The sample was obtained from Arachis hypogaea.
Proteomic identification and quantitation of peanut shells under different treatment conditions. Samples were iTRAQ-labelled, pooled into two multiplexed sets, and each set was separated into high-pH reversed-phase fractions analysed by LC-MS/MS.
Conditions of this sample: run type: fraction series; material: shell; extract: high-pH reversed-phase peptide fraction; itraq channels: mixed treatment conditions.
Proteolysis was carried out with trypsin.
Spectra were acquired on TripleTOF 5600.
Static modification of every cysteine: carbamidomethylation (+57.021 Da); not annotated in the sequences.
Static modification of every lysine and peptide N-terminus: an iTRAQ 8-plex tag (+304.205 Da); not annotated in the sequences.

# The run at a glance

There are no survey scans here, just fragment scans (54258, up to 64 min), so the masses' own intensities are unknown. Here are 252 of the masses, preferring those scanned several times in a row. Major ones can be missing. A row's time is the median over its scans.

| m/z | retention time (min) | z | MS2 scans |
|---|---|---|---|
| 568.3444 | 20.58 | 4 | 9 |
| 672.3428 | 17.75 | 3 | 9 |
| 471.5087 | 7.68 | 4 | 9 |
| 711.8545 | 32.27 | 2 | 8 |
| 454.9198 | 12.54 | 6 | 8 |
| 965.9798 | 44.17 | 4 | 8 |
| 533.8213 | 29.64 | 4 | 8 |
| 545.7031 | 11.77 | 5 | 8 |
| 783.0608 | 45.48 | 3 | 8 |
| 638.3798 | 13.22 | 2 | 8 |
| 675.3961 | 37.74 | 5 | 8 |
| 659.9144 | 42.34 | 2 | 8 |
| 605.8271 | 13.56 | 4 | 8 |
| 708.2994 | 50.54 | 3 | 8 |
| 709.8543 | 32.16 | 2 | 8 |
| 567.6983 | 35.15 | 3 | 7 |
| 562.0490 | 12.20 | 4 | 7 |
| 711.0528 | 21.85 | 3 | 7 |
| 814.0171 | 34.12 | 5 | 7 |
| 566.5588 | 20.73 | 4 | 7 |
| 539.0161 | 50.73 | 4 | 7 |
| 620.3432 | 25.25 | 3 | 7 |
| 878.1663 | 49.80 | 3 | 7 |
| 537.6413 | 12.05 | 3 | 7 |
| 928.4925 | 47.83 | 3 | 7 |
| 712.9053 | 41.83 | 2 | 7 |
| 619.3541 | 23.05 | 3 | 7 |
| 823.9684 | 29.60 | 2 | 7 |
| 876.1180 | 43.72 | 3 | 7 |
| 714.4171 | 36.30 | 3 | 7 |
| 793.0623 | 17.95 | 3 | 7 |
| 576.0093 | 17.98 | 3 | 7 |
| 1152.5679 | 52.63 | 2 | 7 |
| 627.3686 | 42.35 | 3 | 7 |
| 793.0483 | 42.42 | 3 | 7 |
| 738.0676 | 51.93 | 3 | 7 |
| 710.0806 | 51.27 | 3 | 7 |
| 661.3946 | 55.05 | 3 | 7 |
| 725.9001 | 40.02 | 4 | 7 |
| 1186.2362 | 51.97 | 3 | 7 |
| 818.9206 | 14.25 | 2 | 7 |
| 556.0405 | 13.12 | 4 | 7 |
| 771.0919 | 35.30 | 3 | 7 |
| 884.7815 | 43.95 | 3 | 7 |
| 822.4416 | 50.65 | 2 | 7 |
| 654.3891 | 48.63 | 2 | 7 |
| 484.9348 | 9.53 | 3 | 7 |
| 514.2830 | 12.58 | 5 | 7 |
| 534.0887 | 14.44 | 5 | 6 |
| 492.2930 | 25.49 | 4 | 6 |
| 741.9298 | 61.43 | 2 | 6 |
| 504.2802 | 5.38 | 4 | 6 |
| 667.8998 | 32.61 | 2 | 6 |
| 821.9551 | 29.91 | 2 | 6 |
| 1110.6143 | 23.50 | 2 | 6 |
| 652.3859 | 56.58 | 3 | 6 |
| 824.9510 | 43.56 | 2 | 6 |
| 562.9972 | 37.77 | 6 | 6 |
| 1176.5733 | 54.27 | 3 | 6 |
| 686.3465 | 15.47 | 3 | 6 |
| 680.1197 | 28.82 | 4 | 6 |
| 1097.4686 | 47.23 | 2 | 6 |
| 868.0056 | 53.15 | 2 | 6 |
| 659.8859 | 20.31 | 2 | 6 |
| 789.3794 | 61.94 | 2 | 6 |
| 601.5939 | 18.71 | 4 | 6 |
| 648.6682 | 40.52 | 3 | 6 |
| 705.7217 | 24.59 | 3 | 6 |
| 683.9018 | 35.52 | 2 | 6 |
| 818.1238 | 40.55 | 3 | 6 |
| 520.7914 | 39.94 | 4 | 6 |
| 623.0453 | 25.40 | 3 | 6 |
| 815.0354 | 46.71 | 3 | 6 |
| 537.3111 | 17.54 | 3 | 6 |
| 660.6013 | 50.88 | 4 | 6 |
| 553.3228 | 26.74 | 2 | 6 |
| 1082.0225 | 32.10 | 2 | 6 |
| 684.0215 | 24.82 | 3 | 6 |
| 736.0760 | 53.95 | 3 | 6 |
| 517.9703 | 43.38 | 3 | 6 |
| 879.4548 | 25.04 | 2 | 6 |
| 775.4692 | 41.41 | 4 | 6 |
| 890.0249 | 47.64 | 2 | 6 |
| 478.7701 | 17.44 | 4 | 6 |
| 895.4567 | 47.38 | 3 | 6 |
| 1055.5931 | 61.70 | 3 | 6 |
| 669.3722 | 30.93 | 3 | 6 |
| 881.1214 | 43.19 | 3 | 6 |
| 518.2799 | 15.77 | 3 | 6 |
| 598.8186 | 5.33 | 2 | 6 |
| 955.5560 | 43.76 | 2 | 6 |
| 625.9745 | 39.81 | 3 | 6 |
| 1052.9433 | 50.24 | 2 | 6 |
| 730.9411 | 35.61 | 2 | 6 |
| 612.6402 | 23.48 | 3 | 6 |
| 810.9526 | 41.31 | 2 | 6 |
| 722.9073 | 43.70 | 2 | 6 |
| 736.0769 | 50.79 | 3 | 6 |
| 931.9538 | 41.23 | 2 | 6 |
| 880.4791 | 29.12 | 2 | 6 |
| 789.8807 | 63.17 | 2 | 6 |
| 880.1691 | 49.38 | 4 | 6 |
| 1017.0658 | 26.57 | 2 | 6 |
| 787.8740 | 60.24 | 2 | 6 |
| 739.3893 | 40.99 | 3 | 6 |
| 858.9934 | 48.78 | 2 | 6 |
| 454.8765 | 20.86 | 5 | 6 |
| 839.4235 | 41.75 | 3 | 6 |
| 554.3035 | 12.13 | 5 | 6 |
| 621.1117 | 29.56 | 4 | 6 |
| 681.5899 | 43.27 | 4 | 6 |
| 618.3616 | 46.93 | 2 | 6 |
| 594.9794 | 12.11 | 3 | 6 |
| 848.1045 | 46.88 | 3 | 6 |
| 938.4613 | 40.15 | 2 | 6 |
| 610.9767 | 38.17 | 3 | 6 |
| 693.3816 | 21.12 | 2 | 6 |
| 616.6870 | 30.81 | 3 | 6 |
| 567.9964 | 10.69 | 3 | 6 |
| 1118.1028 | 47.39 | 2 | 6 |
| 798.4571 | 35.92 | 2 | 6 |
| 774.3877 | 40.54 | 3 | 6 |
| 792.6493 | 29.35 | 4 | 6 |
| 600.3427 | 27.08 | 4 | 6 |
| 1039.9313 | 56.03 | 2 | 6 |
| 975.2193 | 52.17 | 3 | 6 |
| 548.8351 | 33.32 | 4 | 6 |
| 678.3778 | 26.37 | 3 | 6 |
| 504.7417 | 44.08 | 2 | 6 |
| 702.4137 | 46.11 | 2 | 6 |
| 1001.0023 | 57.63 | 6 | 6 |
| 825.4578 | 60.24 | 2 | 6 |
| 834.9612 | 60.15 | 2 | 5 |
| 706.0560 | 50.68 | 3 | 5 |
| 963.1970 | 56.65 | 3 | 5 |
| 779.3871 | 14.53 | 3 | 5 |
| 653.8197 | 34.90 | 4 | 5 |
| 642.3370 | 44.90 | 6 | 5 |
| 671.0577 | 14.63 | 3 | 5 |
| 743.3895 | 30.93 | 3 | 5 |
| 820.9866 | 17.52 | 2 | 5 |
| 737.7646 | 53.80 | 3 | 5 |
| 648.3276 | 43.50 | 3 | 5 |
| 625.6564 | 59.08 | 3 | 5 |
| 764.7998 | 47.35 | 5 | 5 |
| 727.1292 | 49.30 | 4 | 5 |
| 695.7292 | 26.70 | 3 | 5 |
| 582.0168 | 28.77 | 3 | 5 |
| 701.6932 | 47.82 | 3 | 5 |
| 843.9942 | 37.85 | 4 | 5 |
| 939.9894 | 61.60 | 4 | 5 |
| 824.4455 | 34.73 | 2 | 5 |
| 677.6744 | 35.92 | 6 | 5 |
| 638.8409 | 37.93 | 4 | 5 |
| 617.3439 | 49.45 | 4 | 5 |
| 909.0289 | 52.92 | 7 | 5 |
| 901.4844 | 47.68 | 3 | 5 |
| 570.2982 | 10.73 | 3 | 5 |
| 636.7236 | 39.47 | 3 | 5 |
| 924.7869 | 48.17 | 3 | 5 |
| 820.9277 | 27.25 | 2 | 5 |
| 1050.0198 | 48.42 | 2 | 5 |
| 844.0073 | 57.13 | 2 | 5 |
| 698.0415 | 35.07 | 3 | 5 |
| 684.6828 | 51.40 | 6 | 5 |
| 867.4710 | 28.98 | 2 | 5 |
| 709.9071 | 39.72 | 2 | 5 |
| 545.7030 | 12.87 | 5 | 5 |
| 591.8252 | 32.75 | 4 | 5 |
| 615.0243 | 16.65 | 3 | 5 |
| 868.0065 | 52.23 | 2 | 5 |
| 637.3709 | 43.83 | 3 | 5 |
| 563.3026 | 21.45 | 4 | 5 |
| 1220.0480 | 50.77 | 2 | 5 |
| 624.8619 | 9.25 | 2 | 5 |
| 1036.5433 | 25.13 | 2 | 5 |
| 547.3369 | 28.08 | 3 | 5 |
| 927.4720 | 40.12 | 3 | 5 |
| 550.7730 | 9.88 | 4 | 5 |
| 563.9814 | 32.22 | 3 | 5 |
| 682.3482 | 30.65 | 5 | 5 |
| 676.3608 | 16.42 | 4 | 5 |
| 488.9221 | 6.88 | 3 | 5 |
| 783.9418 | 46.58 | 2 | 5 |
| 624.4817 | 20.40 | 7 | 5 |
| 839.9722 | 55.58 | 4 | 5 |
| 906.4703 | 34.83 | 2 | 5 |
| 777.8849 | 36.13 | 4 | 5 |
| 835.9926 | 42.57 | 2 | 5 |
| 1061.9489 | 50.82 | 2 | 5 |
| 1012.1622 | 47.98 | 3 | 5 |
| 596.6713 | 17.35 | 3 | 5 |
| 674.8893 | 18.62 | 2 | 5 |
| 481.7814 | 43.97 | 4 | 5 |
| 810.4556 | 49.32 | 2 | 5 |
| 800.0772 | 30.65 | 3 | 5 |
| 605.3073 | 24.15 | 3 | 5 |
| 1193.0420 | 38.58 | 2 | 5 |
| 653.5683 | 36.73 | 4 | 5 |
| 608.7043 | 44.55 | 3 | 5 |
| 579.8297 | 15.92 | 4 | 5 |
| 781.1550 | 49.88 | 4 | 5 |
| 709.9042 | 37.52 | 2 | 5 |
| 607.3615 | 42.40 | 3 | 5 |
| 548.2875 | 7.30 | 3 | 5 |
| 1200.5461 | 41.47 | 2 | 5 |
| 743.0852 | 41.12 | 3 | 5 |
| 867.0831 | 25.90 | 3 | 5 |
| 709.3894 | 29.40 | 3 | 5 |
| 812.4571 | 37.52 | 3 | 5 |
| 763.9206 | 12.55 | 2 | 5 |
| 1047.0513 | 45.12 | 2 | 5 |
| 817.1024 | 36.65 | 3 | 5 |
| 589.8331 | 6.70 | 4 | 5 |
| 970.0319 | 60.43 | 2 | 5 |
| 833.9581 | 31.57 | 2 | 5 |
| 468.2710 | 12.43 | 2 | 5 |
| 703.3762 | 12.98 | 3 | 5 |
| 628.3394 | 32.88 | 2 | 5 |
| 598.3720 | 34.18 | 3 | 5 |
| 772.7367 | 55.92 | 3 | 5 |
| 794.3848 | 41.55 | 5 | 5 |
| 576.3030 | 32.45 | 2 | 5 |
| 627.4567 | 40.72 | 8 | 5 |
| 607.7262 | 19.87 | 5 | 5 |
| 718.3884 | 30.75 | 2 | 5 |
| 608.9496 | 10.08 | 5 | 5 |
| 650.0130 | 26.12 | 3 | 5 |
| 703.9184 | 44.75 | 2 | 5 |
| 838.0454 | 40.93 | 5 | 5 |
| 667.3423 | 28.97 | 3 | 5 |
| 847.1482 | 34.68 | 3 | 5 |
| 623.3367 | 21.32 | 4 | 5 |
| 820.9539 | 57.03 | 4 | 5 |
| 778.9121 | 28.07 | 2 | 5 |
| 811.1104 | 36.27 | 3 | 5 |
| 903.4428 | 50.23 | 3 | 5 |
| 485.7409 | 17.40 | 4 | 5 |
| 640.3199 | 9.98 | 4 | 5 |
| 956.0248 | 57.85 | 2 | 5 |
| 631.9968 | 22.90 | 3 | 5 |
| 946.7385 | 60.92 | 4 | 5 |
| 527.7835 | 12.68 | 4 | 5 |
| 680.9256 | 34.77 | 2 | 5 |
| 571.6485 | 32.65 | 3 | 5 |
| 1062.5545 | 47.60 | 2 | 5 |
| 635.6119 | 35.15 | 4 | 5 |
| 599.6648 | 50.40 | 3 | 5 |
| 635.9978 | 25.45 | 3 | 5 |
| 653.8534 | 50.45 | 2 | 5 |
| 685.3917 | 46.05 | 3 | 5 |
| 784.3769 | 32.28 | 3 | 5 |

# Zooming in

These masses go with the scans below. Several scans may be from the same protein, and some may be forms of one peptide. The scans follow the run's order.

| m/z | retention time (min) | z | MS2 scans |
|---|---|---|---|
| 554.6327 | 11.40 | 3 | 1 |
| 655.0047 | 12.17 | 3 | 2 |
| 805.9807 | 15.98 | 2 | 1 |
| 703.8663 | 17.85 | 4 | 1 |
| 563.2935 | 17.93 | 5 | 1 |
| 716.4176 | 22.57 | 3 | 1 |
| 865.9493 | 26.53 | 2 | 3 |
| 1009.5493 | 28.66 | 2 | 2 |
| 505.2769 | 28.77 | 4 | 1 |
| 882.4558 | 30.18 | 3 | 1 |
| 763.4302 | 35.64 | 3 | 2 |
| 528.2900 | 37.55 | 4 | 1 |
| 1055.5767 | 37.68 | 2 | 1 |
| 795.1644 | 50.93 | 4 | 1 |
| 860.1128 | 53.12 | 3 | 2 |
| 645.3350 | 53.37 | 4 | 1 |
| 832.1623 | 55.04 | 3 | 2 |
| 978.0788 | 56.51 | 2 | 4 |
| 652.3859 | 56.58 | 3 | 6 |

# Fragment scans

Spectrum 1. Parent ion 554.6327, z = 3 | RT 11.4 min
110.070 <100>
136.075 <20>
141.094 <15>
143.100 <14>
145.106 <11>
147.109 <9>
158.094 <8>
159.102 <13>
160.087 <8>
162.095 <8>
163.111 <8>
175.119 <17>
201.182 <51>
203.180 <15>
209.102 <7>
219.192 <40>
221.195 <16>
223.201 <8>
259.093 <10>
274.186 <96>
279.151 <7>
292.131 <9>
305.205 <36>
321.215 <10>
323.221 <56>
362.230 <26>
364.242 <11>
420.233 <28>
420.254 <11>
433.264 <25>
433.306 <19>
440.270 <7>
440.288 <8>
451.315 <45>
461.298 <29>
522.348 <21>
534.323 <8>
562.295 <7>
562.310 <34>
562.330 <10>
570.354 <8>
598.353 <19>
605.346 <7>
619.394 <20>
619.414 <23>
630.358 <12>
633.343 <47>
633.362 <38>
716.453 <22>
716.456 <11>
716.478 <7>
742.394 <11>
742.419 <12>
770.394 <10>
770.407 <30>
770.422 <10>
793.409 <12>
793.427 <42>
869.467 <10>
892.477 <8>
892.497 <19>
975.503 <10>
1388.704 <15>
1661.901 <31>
Peptide: QEAHVYQLDVR [99%]
Source protein: Beta-galactosidase (Ahy_B03g068786, A0A445AAT1)
Annotated peaks: 175.12: y1; 274.19: y2; 630.36: y5; 793.43: y6; 892.50: y7; 433.26: b1; 562.31: b2; 633.34: b3; 770.41: b4; 869.47: b5; 1388.70: b9; 158.09: y1-NH3; 534.32: a2; 605.35: a3; 110.07: immonium H; 136.08: immonium Y

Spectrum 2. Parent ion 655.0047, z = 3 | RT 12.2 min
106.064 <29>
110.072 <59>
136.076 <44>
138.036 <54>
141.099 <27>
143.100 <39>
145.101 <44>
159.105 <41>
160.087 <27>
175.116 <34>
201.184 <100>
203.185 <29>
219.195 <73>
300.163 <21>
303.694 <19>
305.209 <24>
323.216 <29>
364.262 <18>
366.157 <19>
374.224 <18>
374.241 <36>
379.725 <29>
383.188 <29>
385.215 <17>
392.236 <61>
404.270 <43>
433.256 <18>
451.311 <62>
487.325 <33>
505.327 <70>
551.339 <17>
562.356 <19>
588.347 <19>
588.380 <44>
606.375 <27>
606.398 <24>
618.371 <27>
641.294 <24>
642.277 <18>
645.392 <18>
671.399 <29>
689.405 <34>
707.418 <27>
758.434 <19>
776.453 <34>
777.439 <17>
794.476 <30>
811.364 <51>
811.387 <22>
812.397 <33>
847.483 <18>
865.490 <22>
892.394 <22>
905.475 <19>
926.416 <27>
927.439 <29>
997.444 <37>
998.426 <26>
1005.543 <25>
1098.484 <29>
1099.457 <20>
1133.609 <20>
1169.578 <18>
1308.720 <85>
Peptide: no reliable match

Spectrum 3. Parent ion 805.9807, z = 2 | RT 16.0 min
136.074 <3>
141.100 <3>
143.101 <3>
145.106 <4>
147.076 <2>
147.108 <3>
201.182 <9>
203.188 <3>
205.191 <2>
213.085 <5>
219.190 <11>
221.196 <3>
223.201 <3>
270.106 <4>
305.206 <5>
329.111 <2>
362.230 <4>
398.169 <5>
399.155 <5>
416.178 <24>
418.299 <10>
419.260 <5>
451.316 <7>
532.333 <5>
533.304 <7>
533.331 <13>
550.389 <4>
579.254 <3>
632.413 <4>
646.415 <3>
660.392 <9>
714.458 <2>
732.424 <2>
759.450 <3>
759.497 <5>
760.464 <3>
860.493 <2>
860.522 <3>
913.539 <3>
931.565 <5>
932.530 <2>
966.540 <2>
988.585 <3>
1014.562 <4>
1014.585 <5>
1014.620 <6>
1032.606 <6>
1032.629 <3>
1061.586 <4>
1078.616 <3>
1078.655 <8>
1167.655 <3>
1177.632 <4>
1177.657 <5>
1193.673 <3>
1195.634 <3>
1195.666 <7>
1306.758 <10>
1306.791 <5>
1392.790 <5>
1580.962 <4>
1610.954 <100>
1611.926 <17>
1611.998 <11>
Peptide: LN[Deamidated]VQVSDVK [55%]
Source protein: malate dehydrogenase (Ahy_B09g097821, A0A444XPX7), if the peptide is right
Annotated peaks: 451.32: y1; 550.39: y2; 1078.66: y7; 1193.67: y8; 418.30: b1; 533.33: b2; 760.46: b4; 1061.59: b7

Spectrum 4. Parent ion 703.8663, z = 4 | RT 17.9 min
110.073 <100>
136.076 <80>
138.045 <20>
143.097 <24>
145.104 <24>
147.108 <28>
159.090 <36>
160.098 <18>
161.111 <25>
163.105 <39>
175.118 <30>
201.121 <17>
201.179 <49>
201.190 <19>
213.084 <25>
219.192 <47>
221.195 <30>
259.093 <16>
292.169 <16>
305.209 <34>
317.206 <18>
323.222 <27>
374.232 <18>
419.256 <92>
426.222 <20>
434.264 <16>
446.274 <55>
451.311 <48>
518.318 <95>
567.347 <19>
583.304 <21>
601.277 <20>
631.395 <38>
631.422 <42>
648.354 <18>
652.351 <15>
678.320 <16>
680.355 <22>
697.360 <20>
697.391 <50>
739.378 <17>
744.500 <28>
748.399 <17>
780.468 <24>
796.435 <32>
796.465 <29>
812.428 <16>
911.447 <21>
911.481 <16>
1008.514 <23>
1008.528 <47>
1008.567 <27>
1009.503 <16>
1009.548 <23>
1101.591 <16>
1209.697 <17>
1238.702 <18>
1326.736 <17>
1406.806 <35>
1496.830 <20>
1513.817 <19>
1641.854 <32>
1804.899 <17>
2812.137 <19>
Peptide: NVIIWGNHSSTQYPDVNHATVR [99%]
Source protein: malate dehydrogenase (Ahy_B09g097821, A0A444XPX7)
Annotated peaks: 175.12: y1; 446.27: y4; 292.17: y5^2; 796.44: y7; 911.48: y8; 1008.53: y9; 419.26: b1; 518.32: b2; 744.50: b4; 1238.70: b8; 1513.82: b11; 1641.85: b12; 1804.90: b13; 680.36: y6-NH3; 748.40: b11-H2O^2; 812.43: b12-H2O^2; 110.07: immonium H; 136.08: immonium Y; 159.09: immonium W

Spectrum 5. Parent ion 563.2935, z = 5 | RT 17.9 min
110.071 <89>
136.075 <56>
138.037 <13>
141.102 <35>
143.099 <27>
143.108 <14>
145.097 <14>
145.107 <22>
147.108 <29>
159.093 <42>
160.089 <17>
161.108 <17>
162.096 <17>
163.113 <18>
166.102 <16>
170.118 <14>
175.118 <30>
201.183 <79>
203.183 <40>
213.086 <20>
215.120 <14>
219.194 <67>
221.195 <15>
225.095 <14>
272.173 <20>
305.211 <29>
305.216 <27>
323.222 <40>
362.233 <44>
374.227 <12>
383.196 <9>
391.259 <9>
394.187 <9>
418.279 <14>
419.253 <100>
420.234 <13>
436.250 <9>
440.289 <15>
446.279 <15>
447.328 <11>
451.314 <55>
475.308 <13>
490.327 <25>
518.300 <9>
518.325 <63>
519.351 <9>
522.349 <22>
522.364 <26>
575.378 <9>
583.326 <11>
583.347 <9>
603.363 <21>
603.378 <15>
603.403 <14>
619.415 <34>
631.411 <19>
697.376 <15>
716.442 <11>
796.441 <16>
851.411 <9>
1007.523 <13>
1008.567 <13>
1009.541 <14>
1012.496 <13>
Same neutral mass as scan 4, in a different charge state and at about the same time. The peaks in common include scan 4's b1, b2, y1, y4 and y7.
Peptide: NVIIWGNHSSTQYPDVNHATVR [90%]
Source protein: malate dehydrogenase (Ahy_B09g097821, A0A444XPX7)
Annotated peaks: 175.12: y1; 446.28: y4; 583.33: y5; 697.38: y6; 796.44: y7; 419.25: b1; 518.33: b2; 631.41: b3; 391.26: a1; 490.33: a2; 603.40: a3; 110.07: immonium H; 136.08: immonium Y; 159.09: immonium W; 305.21: cleaved tag

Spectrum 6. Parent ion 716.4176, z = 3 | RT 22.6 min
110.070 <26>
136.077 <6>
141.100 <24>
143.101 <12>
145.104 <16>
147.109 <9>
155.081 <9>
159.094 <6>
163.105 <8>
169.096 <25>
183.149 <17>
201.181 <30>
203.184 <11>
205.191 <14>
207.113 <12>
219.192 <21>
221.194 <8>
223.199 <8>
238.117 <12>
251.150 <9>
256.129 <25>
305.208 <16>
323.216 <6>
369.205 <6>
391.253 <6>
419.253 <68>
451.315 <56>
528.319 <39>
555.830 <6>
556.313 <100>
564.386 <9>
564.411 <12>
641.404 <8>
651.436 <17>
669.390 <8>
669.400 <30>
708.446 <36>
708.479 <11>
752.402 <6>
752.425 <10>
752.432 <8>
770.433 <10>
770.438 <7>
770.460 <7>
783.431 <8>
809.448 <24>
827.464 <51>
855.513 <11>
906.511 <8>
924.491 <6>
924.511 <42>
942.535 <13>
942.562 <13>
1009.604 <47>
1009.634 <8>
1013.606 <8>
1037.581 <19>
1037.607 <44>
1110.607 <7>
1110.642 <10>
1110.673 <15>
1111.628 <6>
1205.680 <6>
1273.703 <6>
Peptide: NHLTGPIPASFGSLK [99%]
Source protein: Leucine-rich repeat-containing N-terminal plant-type domain-containing protein (Ahy_A06g026677, A0A445CLA4)
Annotated peaks: 451.32: y1; 564.41: y2; 651.44: y3; 708.45: y4; 855.51: y5; 942.56: y6; 1013.61: y7; 1110.64: y8; 555.83: y8^2; 419.25: b1; 556.31: b2; 669.40: b3; 770.44: b4; 827.46: b5; 924.51: b6; 1037.61: b7; 1205.68: b9; 752.43: b4-H2O; 809.45: b5-H2O; 906.51: b6-H2O; 783.43: b13-H2O^2; 391.25: a1; 528.32: a2; 641.40: a3; 1009.60: a7; 141.10: internal-PA-CO; 155.08: internal-GP; 169.10: internal-PA; 238.12: internal-TGP-H2O; 251.15: internal-HL; 256.13: internal-TGP; 110.07: immonium H

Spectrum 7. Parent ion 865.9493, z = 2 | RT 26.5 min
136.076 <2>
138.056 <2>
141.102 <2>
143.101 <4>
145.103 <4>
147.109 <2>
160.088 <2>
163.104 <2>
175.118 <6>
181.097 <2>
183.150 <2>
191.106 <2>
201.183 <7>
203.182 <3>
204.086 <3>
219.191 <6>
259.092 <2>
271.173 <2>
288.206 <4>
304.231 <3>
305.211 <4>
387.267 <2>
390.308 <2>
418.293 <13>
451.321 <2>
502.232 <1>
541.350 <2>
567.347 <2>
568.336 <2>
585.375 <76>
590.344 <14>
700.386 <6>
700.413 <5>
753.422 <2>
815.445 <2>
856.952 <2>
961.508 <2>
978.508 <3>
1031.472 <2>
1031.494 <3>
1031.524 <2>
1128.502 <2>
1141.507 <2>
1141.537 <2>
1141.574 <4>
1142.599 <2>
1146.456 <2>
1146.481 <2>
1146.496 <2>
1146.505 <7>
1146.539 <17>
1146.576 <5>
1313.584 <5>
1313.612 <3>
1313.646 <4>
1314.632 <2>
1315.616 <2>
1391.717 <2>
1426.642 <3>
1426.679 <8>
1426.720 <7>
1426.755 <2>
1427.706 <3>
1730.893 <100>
Peptide: LGDYYDDPTVLR [99%]
Source protein: Uncharacterized protein (Ahy_B06g079855, A0A444YGD3)
Annotated peaks: 175.12: y1; 288.21: y2; 387.27: y3; 585.38: y5; 700.39: y6; 978.51: y8; 1141.54: y9; 1313.61: y11; 418.29: b1; 590.34: b3; 753.42: b4; 1031.49: b6; 1146.54: b7; 271.17: y2-NH3; 568.34: y5-NH3; 1128.50: b7-H2O; 390.31: a1; 856.95: prec-H2O^2; 1730.89: prec; 136.08: immonium Y; 305.21: cleaved tag

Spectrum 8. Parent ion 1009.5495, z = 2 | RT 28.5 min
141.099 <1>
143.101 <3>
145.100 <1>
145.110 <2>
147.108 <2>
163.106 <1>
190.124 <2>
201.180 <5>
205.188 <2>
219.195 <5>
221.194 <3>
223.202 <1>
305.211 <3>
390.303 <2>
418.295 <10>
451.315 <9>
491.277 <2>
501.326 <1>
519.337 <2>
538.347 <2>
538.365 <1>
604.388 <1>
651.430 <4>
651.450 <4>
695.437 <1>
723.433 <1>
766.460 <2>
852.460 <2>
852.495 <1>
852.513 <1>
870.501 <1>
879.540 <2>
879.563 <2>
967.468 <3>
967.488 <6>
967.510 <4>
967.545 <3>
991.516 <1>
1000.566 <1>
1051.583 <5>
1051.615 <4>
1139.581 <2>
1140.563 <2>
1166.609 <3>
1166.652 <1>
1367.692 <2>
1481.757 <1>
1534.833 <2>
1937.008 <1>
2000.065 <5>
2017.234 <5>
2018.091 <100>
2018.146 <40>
Peptide: LTGFEN[Deamidated]GDIDLSK [99%]
Source protein: Beta-galactosidase (Ahy_B03g068786, A0A445AAT1)
Annotated peaks: 451.32: y1; 538.35: y2; 651.43: y3; 766.46: y4; 879.54: y5; 1051.58: y7; 1166.61: y8; 418.30: b1; 519.34: b2; 723.43: b4; 852.46: b5; 967.51: b6; 1481.76: y11-H2O; 501.33: b2-H2O; 390.30: a1; 695.44: a4; 305.21: cleaved tag

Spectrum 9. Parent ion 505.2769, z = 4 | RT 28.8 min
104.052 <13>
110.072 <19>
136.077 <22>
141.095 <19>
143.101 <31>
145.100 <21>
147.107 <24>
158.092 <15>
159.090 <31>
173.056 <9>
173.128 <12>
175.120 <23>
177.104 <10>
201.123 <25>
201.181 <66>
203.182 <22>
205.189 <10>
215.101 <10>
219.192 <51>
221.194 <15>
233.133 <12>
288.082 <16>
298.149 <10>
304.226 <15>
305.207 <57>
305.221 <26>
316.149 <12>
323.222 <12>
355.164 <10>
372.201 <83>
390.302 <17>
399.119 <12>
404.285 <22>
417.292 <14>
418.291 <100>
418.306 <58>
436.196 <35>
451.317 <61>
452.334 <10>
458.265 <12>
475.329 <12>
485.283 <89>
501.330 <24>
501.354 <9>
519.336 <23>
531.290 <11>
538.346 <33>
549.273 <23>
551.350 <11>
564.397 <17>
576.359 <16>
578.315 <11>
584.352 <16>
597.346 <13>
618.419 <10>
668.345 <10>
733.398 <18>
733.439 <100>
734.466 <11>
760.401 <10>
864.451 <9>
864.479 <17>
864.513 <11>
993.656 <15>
Peptide: LTGFEN[Deamidated]GDIDLSK [35%]
Source protein: Beta-galactosidase (Ahy_B03g068786, A0A445AAT1), if the peptide is right
Annotated peaks: 451.32: y1; 538.35: y2; 418.29: b1; 519.34: b2; 576.36: b3; 501.33: b2-H2O; 390.30: a1; 305.21: cleaved tag

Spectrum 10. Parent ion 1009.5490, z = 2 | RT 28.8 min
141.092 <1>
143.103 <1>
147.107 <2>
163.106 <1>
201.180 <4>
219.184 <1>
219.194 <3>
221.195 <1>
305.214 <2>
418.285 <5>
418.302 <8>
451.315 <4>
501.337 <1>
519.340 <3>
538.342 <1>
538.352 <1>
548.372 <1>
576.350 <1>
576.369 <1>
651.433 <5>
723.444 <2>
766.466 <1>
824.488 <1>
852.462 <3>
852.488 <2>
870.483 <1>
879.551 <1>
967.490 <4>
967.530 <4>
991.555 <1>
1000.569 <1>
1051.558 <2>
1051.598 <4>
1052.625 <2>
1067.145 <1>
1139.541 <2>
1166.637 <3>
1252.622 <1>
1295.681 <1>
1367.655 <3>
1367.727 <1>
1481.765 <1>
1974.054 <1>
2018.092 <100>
Same precursor as scan 8 and at about the same time. Shared peaks include scan 8's b4, b6, y1, y2, y3, y4, y5 and y7.
Peptide: LTGFEN[Deamidated]GDIDLSK [99%]
Source protein: Beta-galactosidase (Ahy_B03g068786, A0A445AAT1)
Annotated peaks: 451.32: y1; 538.35: y2; 651.43: y3; 766.47: y4; 879.55: y5; 1051.60: y7; 1166.64: y8; 1295.68: y9; 418.30: b1; 519.34: b2; 576.37: b3; 723.44: b4; 852.49: b5; 967.49: b6; 1139.54: b8; 1252.62: b9; 1367.66: b10; 1481.77: y11-H2O; 501.34: b2-H2O; 548.37: a3; 824.49: a5; 2018.09: prec; 305.21: cleaved tag

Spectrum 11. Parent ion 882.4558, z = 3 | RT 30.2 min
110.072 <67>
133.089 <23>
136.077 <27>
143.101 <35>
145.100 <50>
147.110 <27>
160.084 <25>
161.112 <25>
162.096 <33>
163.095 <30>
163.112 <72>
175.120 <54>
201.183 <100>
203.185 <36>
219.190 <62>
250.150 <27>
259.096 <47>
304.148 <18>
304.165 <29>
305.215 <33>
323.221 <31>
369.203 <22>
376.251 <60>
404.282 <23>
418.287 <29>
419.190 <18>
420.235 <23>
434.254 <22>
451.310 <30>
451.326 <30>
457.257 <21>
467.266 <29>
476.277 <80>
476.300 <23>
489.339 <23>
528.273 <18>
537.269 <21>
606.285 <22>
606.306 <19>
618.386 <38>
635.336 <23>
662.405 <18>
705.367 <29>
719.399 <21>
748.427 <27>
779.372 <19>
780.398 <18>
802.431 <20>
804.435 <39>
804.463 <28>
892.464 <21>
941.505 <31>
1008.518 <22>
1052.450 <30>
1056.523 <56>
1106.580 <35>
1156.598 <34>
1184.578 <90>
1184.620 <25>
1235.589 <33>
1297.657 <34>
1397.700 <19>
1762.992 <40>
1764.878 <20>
Peptide: ALEEGHDQLLEVDLSTN[Deamidated]SITR [95%]
Source protein: WPP domain-containing protein (Ahy_A02g008116, A0A445EE22)
Annotated peaks: 175.12: y1; 476.28: y4; 892.46: y8; 1106.58: y10; 1235.59: y11; 376.25: b1; 489.34: b2; 618.39: b3; 804.44: b5; 941.51: b6; 1056.52: b7; 1184.58: b8; 1297.66: b9; 110.07: immonium H; 305.22: cleaved tag

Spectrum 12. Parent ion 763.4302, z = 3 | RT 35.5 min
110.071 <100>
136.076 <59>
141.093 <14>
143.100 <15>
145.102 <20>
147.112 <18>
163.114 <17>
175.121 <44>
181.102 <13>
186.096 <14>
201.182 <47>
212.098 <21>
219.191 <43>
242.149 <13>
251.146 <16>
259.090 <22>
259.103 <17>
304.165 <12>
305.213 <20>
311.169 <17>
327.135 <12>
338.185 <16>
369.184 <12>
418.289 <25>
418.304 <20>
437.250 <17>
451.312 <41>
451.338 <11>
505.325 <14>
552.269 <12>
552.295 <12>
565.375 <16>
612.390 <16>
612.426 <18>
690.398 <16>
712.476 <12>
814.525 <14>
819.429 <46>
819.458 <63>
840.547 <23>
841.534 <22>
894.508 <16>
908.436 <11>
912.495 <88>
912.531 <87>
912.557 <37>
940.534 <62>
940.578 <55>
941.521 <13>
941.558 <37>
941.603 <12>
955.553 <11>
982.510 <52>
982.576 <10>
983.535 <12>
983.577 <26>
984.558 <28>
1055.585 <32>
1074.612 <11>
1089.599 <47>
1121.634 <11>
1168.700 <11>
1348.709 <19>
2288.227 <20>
Peptide: LSQGEYIAVESIENK [90%]
Source protein: Long-chain-fatty-acid--CoA ligase (Ahy_A10g046825, A0A445B0N0)
Annotated peaks: 451.31: y1; 894.51: y5; 418.29: b1; 505.33: b2; 690.40: b4; 819.46: b5; 982.51: b6; 819.43: y12-H2O^2; 2288.23: prec; 136.08: immonium Y

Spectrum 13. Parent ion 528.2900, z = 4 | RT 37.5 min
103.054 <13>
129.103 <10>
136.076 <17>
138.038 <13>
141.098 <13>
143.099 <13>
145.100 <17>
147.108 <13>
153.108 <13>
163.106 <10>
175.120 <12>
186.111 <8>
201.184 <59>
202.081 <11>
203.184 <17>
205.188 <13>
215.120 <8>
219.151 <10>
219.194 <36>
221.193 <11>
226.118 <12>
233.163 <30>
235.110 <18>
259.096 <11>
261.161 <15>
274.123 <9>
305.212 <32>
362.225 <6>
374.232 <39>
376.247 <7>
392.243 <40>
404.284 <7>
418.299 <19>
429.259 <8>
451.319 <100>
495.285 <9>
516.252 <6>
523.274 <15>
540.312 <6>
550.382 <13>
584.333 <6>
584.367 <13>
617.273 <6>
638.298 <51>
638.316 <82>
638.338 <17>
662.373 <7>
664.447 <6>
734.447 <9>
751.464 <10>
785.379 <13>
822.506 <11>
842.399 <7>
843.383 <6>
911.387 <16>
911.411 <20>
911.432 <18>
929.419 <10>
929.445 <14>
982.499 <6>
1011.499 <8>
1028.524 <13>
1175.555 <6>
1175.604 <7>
Peptide: SMDFGSVFLASNVK [99%]
Source protein: Ribonuclease (Ahy_A03g012327, A0A445DT66)
Annotated peaks: 451.32: y1; 550.38: y2; 751.46: y4; 822.51: y5; 392.24: b1; 638.32: b3; 785.38: b4; 842.40: b5; 929.45: b6; 1175.56: b8; 734.45: y4-NH3; 911.43: b6-H2O; 495.29: a2; 305.21: cleaved tag

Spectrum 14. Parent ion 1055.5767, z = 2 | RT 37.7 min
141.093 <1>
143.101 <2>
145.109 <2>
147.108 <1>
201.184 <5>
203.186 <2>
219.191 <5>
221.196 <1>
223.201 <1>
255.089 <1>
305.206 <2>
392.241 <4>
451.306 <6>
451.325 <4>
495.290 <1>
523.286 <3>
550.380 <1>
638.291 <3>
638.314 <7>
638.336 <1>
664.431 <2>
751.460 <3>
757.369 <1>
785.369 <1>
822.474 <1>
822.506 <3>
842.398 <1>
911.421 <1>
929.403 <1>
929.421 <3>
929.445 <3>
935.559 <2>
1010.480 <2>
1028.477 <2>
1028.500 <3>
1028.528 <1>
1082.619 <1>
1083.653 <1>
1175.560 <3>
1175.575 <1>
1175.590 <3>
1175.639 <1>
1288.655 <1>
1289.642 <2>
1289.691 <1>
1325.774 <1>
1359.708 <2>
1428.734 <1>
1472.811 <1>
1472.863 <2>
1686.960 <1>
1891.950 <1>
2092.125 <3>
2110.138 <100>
Same neutral mass as scan 13, at another charge and at about the same time. Shared peaks include that scan's b4, b5, b6, b8, y1, y2, y4 and y5.
Peptide: SMDFGSVFLASNVK [99%]
Source protein: Ribonuclease (Ahy_A03g012327, A0A445DT66)
Annotated peaks: 451.33: y1; 550.38: y2; 664.43: y3; 751.46: y4; 822.51: y5; 1325.77: y10; 1472.86: y11; 392.24: b1; 523.29: b2; 638.31: b3; 785.37: b4; 842.40: b5; 929.45: b6; 1028.50: b7; 1175.58: b8; 1288.66: b9; 1359.71: b10; 911.42: b6-H2O; 1010.48: b7-H2O; 1428.73: b11-H2O; 495.29: a2; 2110.14: prec

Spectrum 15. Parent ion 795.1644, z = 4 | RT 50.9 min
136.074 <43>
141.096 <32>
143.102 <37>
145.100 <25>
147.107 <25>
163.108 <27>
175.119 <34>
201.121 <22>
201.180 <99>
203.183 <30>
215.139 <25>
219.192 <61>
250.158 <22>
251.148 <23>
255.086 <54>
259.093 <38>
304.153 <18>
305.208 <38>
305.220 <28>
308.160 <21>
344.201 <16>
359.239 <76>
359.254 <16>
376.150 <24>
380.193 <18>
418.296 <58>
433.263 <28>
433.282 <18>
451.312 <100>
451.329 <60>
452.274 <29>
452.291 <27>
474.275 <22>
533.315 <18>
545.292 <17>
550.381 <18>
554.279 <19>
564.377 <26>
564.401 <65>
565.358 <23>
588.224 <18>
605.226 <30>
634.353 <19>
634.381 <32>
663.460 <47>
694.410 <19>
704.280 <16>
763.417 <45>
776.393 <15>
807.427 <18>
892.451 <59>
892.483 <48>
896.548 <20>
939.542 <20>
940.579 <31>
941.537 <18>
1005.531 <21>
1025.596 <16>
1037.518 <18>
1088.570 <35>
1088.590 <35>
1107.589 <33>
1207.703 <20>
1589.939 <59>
Peptide: ISEEEITFLTGGDDPYDDNVVLK [90%]
Source protein: fructokinase (Ahy_A05g022083, A0A445CZL2)
Annotated peaks: 451.31: y1; 564.40: y2; 663.46: y3; 418.30: b1; 634.38: b3; 763.42: b4; 892.45: b5; 1005.53: b6; 1088.57: b7-H2O; 376.15: internal-DPY; 704.28: internal-PYDDNV; 136.07: immonium Y; 305.21: cleaved tag

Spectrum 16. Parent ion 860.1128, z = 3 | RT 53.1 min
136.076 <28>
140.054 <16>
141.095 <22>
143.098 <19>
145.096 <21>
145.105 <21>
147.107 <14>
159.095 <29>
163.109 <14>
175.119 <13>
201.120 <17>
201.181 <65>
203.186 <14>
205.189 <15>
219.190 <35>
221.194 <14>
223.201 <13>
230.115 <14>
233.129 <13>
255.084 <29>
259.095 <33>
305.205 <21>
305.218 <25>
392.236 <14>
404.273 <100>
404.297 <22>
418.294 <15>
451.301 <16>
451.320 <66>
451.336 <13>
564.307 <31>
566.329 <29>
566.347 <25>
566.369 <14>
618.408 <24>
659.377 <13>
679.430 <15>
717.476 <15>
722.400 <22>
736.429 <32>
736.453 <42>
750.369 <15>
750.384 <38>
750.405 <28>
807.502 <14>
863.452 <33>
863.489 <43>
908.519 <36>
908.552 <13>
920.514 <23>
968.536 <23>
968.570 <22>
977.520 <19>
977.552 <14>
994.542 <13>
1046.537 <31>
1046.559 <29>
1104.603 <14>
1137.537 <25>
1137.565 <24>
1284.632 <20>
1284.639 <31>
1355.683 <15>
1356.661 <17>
Peptide: VCWLGGCFASDITAGIDK [99%]
Source protein: Subtilisin-like protease SBT1.7 (Ahy_B06g085930, A0A444YW37)
Annotated peaks: 451.32: y1; 566.35: y2; 679.43: y3; 736.45: y4; 807.50: y5; 908.55: y6; 404.27: b1; 564.31: b2; 750.38: b3; 863.49: b4; 920.51: b5; 977.52: b6; 1137.54: b7; 1284.63: b8; 722.40: a3; 230.12: internal-TAG; 159.10: immonium W

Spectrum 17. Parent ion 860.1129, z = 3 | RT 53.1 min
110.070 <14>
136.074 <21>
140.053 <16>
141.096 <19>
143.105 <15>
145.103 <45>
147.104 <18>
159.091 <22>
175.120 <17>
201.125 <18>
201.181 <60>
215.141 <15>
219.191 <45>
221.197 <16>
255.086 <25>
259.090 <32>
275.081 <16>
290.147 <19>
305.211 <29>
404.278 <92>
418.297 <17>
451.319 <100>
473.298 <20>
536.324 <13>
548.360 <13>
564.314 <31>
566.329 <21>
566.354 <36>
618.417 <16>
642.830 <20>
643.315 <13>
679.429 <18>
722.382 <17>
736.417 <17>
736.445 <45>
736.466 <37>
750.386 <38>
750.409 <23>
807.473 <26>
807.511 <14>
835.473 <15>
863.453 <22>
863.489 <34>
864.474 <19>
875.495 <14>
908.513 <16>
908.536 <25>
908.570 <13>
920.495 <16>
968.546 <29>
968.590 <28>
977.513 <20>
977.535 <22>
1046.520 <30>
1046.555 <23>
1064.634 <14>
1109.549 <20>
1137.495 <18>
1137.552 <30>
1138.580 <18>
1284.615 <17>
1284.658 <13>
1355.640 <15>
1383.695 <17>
The same precursor as scan 16 and at about the same time. Shared peaks include that scan's b6, b7, b8, y1, y2, y3, y4 and y6.
Peptide: VCWLGGCFASDITAGIDK [99%]
Source protein: Subtilisin-like protease SBT1.7 (Ahy_B06g085930, A0A444YW37)
Annotated peaks: 451.32: y1; 566.35: y2; 679.43: y3; 736.45: y4; 807.47: y5; 908.54: y6; 404.28: b1; 564.31: b2; 750.39: b3; 863.49: b4; 920.50: b5; 977.51: b6; 1137.55: b7; 1284.62: b8; 1355.64: b9; 536.32: a2; 722.38: a3; 835.47: a4; 1109.55: a7; 275.08: internal-GGC; 159.09: immonium W; 305.21: cleaved tag

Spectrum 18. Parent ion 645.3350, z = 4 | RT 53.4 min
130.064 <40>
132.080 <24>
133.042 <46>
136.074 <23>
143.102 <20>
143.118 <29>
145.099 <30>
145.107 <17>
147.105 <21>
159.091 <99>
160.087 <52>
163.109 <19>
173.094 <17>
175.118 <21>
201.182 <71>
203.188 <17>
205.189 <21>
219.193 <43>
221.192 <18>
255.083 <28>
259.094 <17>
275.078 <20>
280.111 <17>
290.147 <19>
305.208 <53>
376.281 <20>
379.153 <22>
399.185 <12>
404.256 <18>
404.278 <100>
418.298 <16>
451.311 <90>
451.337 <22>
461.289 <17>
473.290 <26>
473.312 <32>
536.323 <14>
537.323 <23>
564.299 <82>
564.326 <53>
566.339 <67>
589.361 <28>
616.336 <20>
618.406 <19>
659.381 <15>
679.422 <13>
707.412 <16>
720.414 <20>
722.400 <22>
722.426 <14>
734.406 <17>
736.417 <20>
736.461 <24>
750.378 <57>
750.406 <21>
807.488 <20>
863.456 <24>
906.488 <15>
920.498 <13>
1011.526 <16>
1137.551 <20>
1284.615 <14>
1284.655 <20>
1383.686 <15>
The same neutral mass as scan 16, at another charge and at about the same time. The peaks in common include that scan's b5, b7, b8, y1, y2, y3, y4 and y5.
Peptide: VCWLGGCFASDITAGIDK [99%]
Source protein: Subtilisin-like protease SBT1.7 (Ahy_B06g085930, A0A444YW37)
Annotated peaks: 451.31: y1; 566.34: y2; 679.42: y3; 736.46: y4; 807.49: y5; 404.28: b1; 750.38: b3; 920.50: b5; 1137.55: b7; 1284.62: b8; 376.28: a1; 536.32: a2; 722.40: a3; 275.08: internal-GGC; 133.04: immonium C(cam); 159.09: immonium W

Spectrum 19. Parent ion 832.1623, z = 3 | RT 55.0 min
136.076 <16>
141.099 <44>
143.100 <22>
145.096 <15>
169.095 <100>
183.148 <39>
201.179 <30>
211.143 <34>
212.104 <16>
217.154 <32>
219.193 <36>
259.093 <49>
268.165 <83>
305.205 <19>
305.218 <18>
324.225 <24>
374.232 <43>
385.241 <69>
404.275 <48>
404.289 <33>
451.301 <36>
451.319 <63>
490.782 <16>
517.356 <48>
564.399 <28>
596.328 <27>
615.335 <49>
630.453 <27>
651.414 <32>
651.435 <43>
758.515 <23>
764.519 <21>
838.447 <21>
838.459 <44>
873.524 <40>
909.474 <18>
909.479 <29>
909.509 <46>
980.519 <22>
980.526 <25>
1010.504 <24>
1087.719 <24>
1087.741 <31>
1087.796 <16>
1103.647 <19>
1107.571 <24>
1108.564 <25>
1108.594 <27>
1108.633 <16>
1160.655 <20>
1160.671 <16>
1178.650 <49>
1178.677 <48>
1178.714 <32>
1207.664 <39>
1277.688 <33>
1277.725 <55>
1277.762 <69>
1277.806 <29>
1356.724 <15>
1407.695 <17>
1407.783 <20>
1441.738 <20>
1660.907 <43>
Peptide: SFGLEAAQVAEPILLSIK [99%]
Source protein: WPP domain-containing protein (Ahy_A02g008116, A0A445EE22)
Annotated peaks: 451.32: y1; 564.40: y2; 651.44: y3; 764.52: y4; 1087.74: y7; 838.46: b5; 909.51: b6; 1108.59: b8; 1207.66: b9

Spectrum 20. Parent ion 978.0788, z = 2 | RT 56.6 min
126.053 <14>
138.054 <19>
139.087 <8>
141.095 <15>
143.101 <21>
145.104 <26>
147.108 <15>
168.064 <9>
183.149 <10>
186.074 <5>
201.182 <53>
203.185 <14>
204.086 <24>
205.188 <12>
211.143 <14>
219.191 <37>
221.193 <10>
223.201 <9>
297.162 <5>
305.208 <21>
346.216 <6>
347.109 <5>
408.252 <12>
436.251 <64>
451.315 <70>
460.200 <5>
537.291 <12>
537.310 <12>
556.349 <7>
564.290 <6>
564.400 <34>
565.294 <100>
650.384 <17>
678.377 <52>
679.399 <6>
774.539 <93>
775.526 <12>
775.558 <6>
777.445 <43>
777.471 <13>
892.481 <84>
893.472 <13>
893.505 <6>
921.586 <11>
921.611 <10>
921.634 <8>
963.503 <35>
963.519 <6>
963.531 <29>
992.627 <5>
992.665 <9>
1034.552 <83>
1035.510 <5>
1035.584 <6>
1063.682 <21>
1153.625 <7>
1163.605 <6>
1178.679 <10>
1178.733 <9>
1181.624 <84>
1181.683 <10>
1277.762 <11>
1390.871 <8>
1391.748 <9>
Peptide: MELVDAAFPLLK [99%]
Source protein: malate dehydrogenase (Ahy_B09g097821, A0A444XPX7)
Annotated peaks: 451.32: y1; 564.40: y2; 774.54: y4; 921.61: y5; 992.63: y6; 1063.68: y7; 1277.76: y9; 1390.87: y10; 436.25: b1; 565.29: b2; 678.38: b3; 777.45: b4; 892.48: b5; 963.52: b6; 1034.55: b7; 1181.62: b8; 1391.75: b10; 1163.61: b8-H2O; 408.25: a1; 537.31: a2; 650.38: a3; 1153.63: a8; 183.15: internal-PL-CO; 211.14: internal-PL

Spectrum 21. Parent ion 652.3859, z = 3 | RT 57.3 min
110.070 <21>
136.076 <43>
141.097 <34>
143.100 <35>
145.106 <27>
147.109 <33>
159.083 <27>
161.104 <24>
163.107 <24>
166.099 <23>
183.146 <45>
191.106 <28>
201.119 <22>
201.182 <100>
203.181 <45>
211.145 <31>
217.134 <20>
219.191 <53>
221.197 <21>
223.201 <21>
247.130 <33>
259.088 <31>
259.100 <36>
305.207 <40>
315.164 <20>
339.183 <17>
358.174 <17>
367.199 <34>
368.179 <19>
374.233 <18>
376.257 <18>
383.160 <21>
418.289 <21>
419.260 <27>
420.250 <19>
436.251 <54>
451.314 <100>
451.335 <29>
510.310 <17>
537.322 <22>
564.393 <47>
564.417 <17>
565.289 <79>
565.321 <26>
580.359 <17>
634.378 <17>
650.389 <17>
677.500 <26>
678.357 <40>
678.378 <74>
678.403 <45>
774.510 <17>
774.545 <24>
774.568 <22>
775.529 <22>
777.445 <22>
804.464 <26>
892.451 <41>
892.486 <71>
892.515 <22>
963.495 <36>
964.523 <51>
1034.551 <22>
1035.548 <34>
The same neutral mass as scan 20, in a different charge state. Shared peaks include that scan's b2, b3, b4, b5, b7, y1, y2 and y4.
Peptide: MELVDAAFPLLK [99%]
Source protein: malate dehydrogenase (Ahy_B09g097821, A0A444XPX7)
Annotated peaks: 451.31: y1; 564.39: y2; 774.55: y4; 436.25: b1; 565.29: b2; 678.38: b3; 777.45: b4; 892.49: b5; 963.50: b6; 1034.55: b7; 650.39: a3

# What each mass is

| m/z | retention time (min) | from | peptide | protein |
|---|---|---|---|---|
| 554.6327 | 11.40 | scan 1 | QEAHVYQLDVR | Beta-galactosidase (A0A445AAT1) |
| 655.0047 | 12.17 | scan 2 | unassigned | - |
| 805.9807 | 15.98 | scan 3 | LN[Deamidated]VQVSDVK (uncertain) | malate dehydrogenase (A0A444XPX7), if the peptide is right |
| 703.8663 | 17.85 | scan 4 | NVIIWGNHSSTQYPDVNHATVR | malate dehydrogenase (A0A444XPX7) |
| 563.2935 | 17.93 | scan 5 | NVIIWGNHSSTQYPDVNHATVR | malate dehydrogenase (A0A444XPX7) |
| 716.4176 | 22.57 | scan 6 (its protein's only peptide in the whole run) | NHLTGPIPASFGSLK | Leucine-rich repeat-containing N-terminal plant-type domain-containing protein (A0A445CLA4) (rests on one peptide) |
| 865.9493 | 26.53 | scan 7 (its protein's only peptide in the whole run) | LGDYYDDPTVLR | Uncharacterized protein (A0A444YGD3) (rests on one peptide) |
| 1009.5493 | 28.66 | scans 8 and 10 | LTGFEN[Deamidated]GDIDLSK | Beta-galactosidase (A0A445AAT1) |
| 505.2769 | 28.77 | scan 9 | LTGFEN[Deamidated]GDIDLSK (only a guess) | Beta-galactosidase (A0A445AAT1), if the peptide is right |
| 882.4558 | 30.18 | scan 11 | ALEEGHDQLLEVDLSTN[Deamidated]SITR | WPP domain-containing protein (A0A445EE22) |
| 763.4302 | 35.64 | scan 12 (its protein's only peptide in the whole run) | LSQGEYIAVESIENK | Long-chain-fatty-acid--CoA ligase (A0A445B0N0) (rests on one peptide) |
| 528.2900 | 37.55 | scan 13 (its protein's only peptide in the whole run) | SMDFGSVFLASNVK | Ribonuclease (A0A445DT66) (rests on one peptide) |
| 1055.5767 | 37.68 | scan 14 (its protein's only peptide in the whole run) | SMDFGSVFLASNVK | Ribonuclease (A0A445DT66) (rests on one peptide) |
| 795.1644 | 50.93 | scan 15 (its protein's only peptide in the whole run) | ISEEEITFLTGGDDPYDDNVVLK | fructokinase (A0A445CZL2) (rests on one peptide) |
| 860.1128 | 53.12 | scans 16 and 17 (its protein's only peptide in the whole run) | VCWLGGCFASDITAGIDK | Subtilisin-like protease SBT1.7 (A0A444YW37) (rests on one peptide) |
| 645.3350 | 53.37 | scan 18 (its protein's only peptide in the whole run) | VCWLGGCFASDITAGIDK | Subtilisin-like protease SBT1.7 (A0A444YW37) (rests on one peptide) |
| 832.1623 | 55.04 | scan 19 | SFGLEAAQVAEPILLSIK | WPP domain-containing protein (A0A445EE22) |
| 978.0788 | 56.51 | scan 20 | MELVDAAFPLLK | malate dehydrogenase (A0A444XPX7) |
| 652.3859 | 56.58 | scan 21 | MELVDAAFPLLK | malate dehydrogenase (A0A444XPX7) |

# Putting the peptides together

- Scans 1, 8 and 10: 2 peptides of Beta-galactosidase (Ahy_B03g068786, A0A445AAT1). These scans cover residues 469-479 and 706-718 of its 993 residues. Scan 9 may belong here too.
- Scans 4, 5, 20 and 21: 2 peptides of malate dehydrogenase (Ahy_B09g097821, A0A444XPX7). These scans cover residues 56-67 and 181-202 of its 420 residues. Scan 3 may belong here too.
- Scans 11 and 19: 2 peptides of WPP domain-containing protein (Ahy_A02g008116, A0A445EE22). These scans cover residues 162-179 and 433-453 of its 533 residues.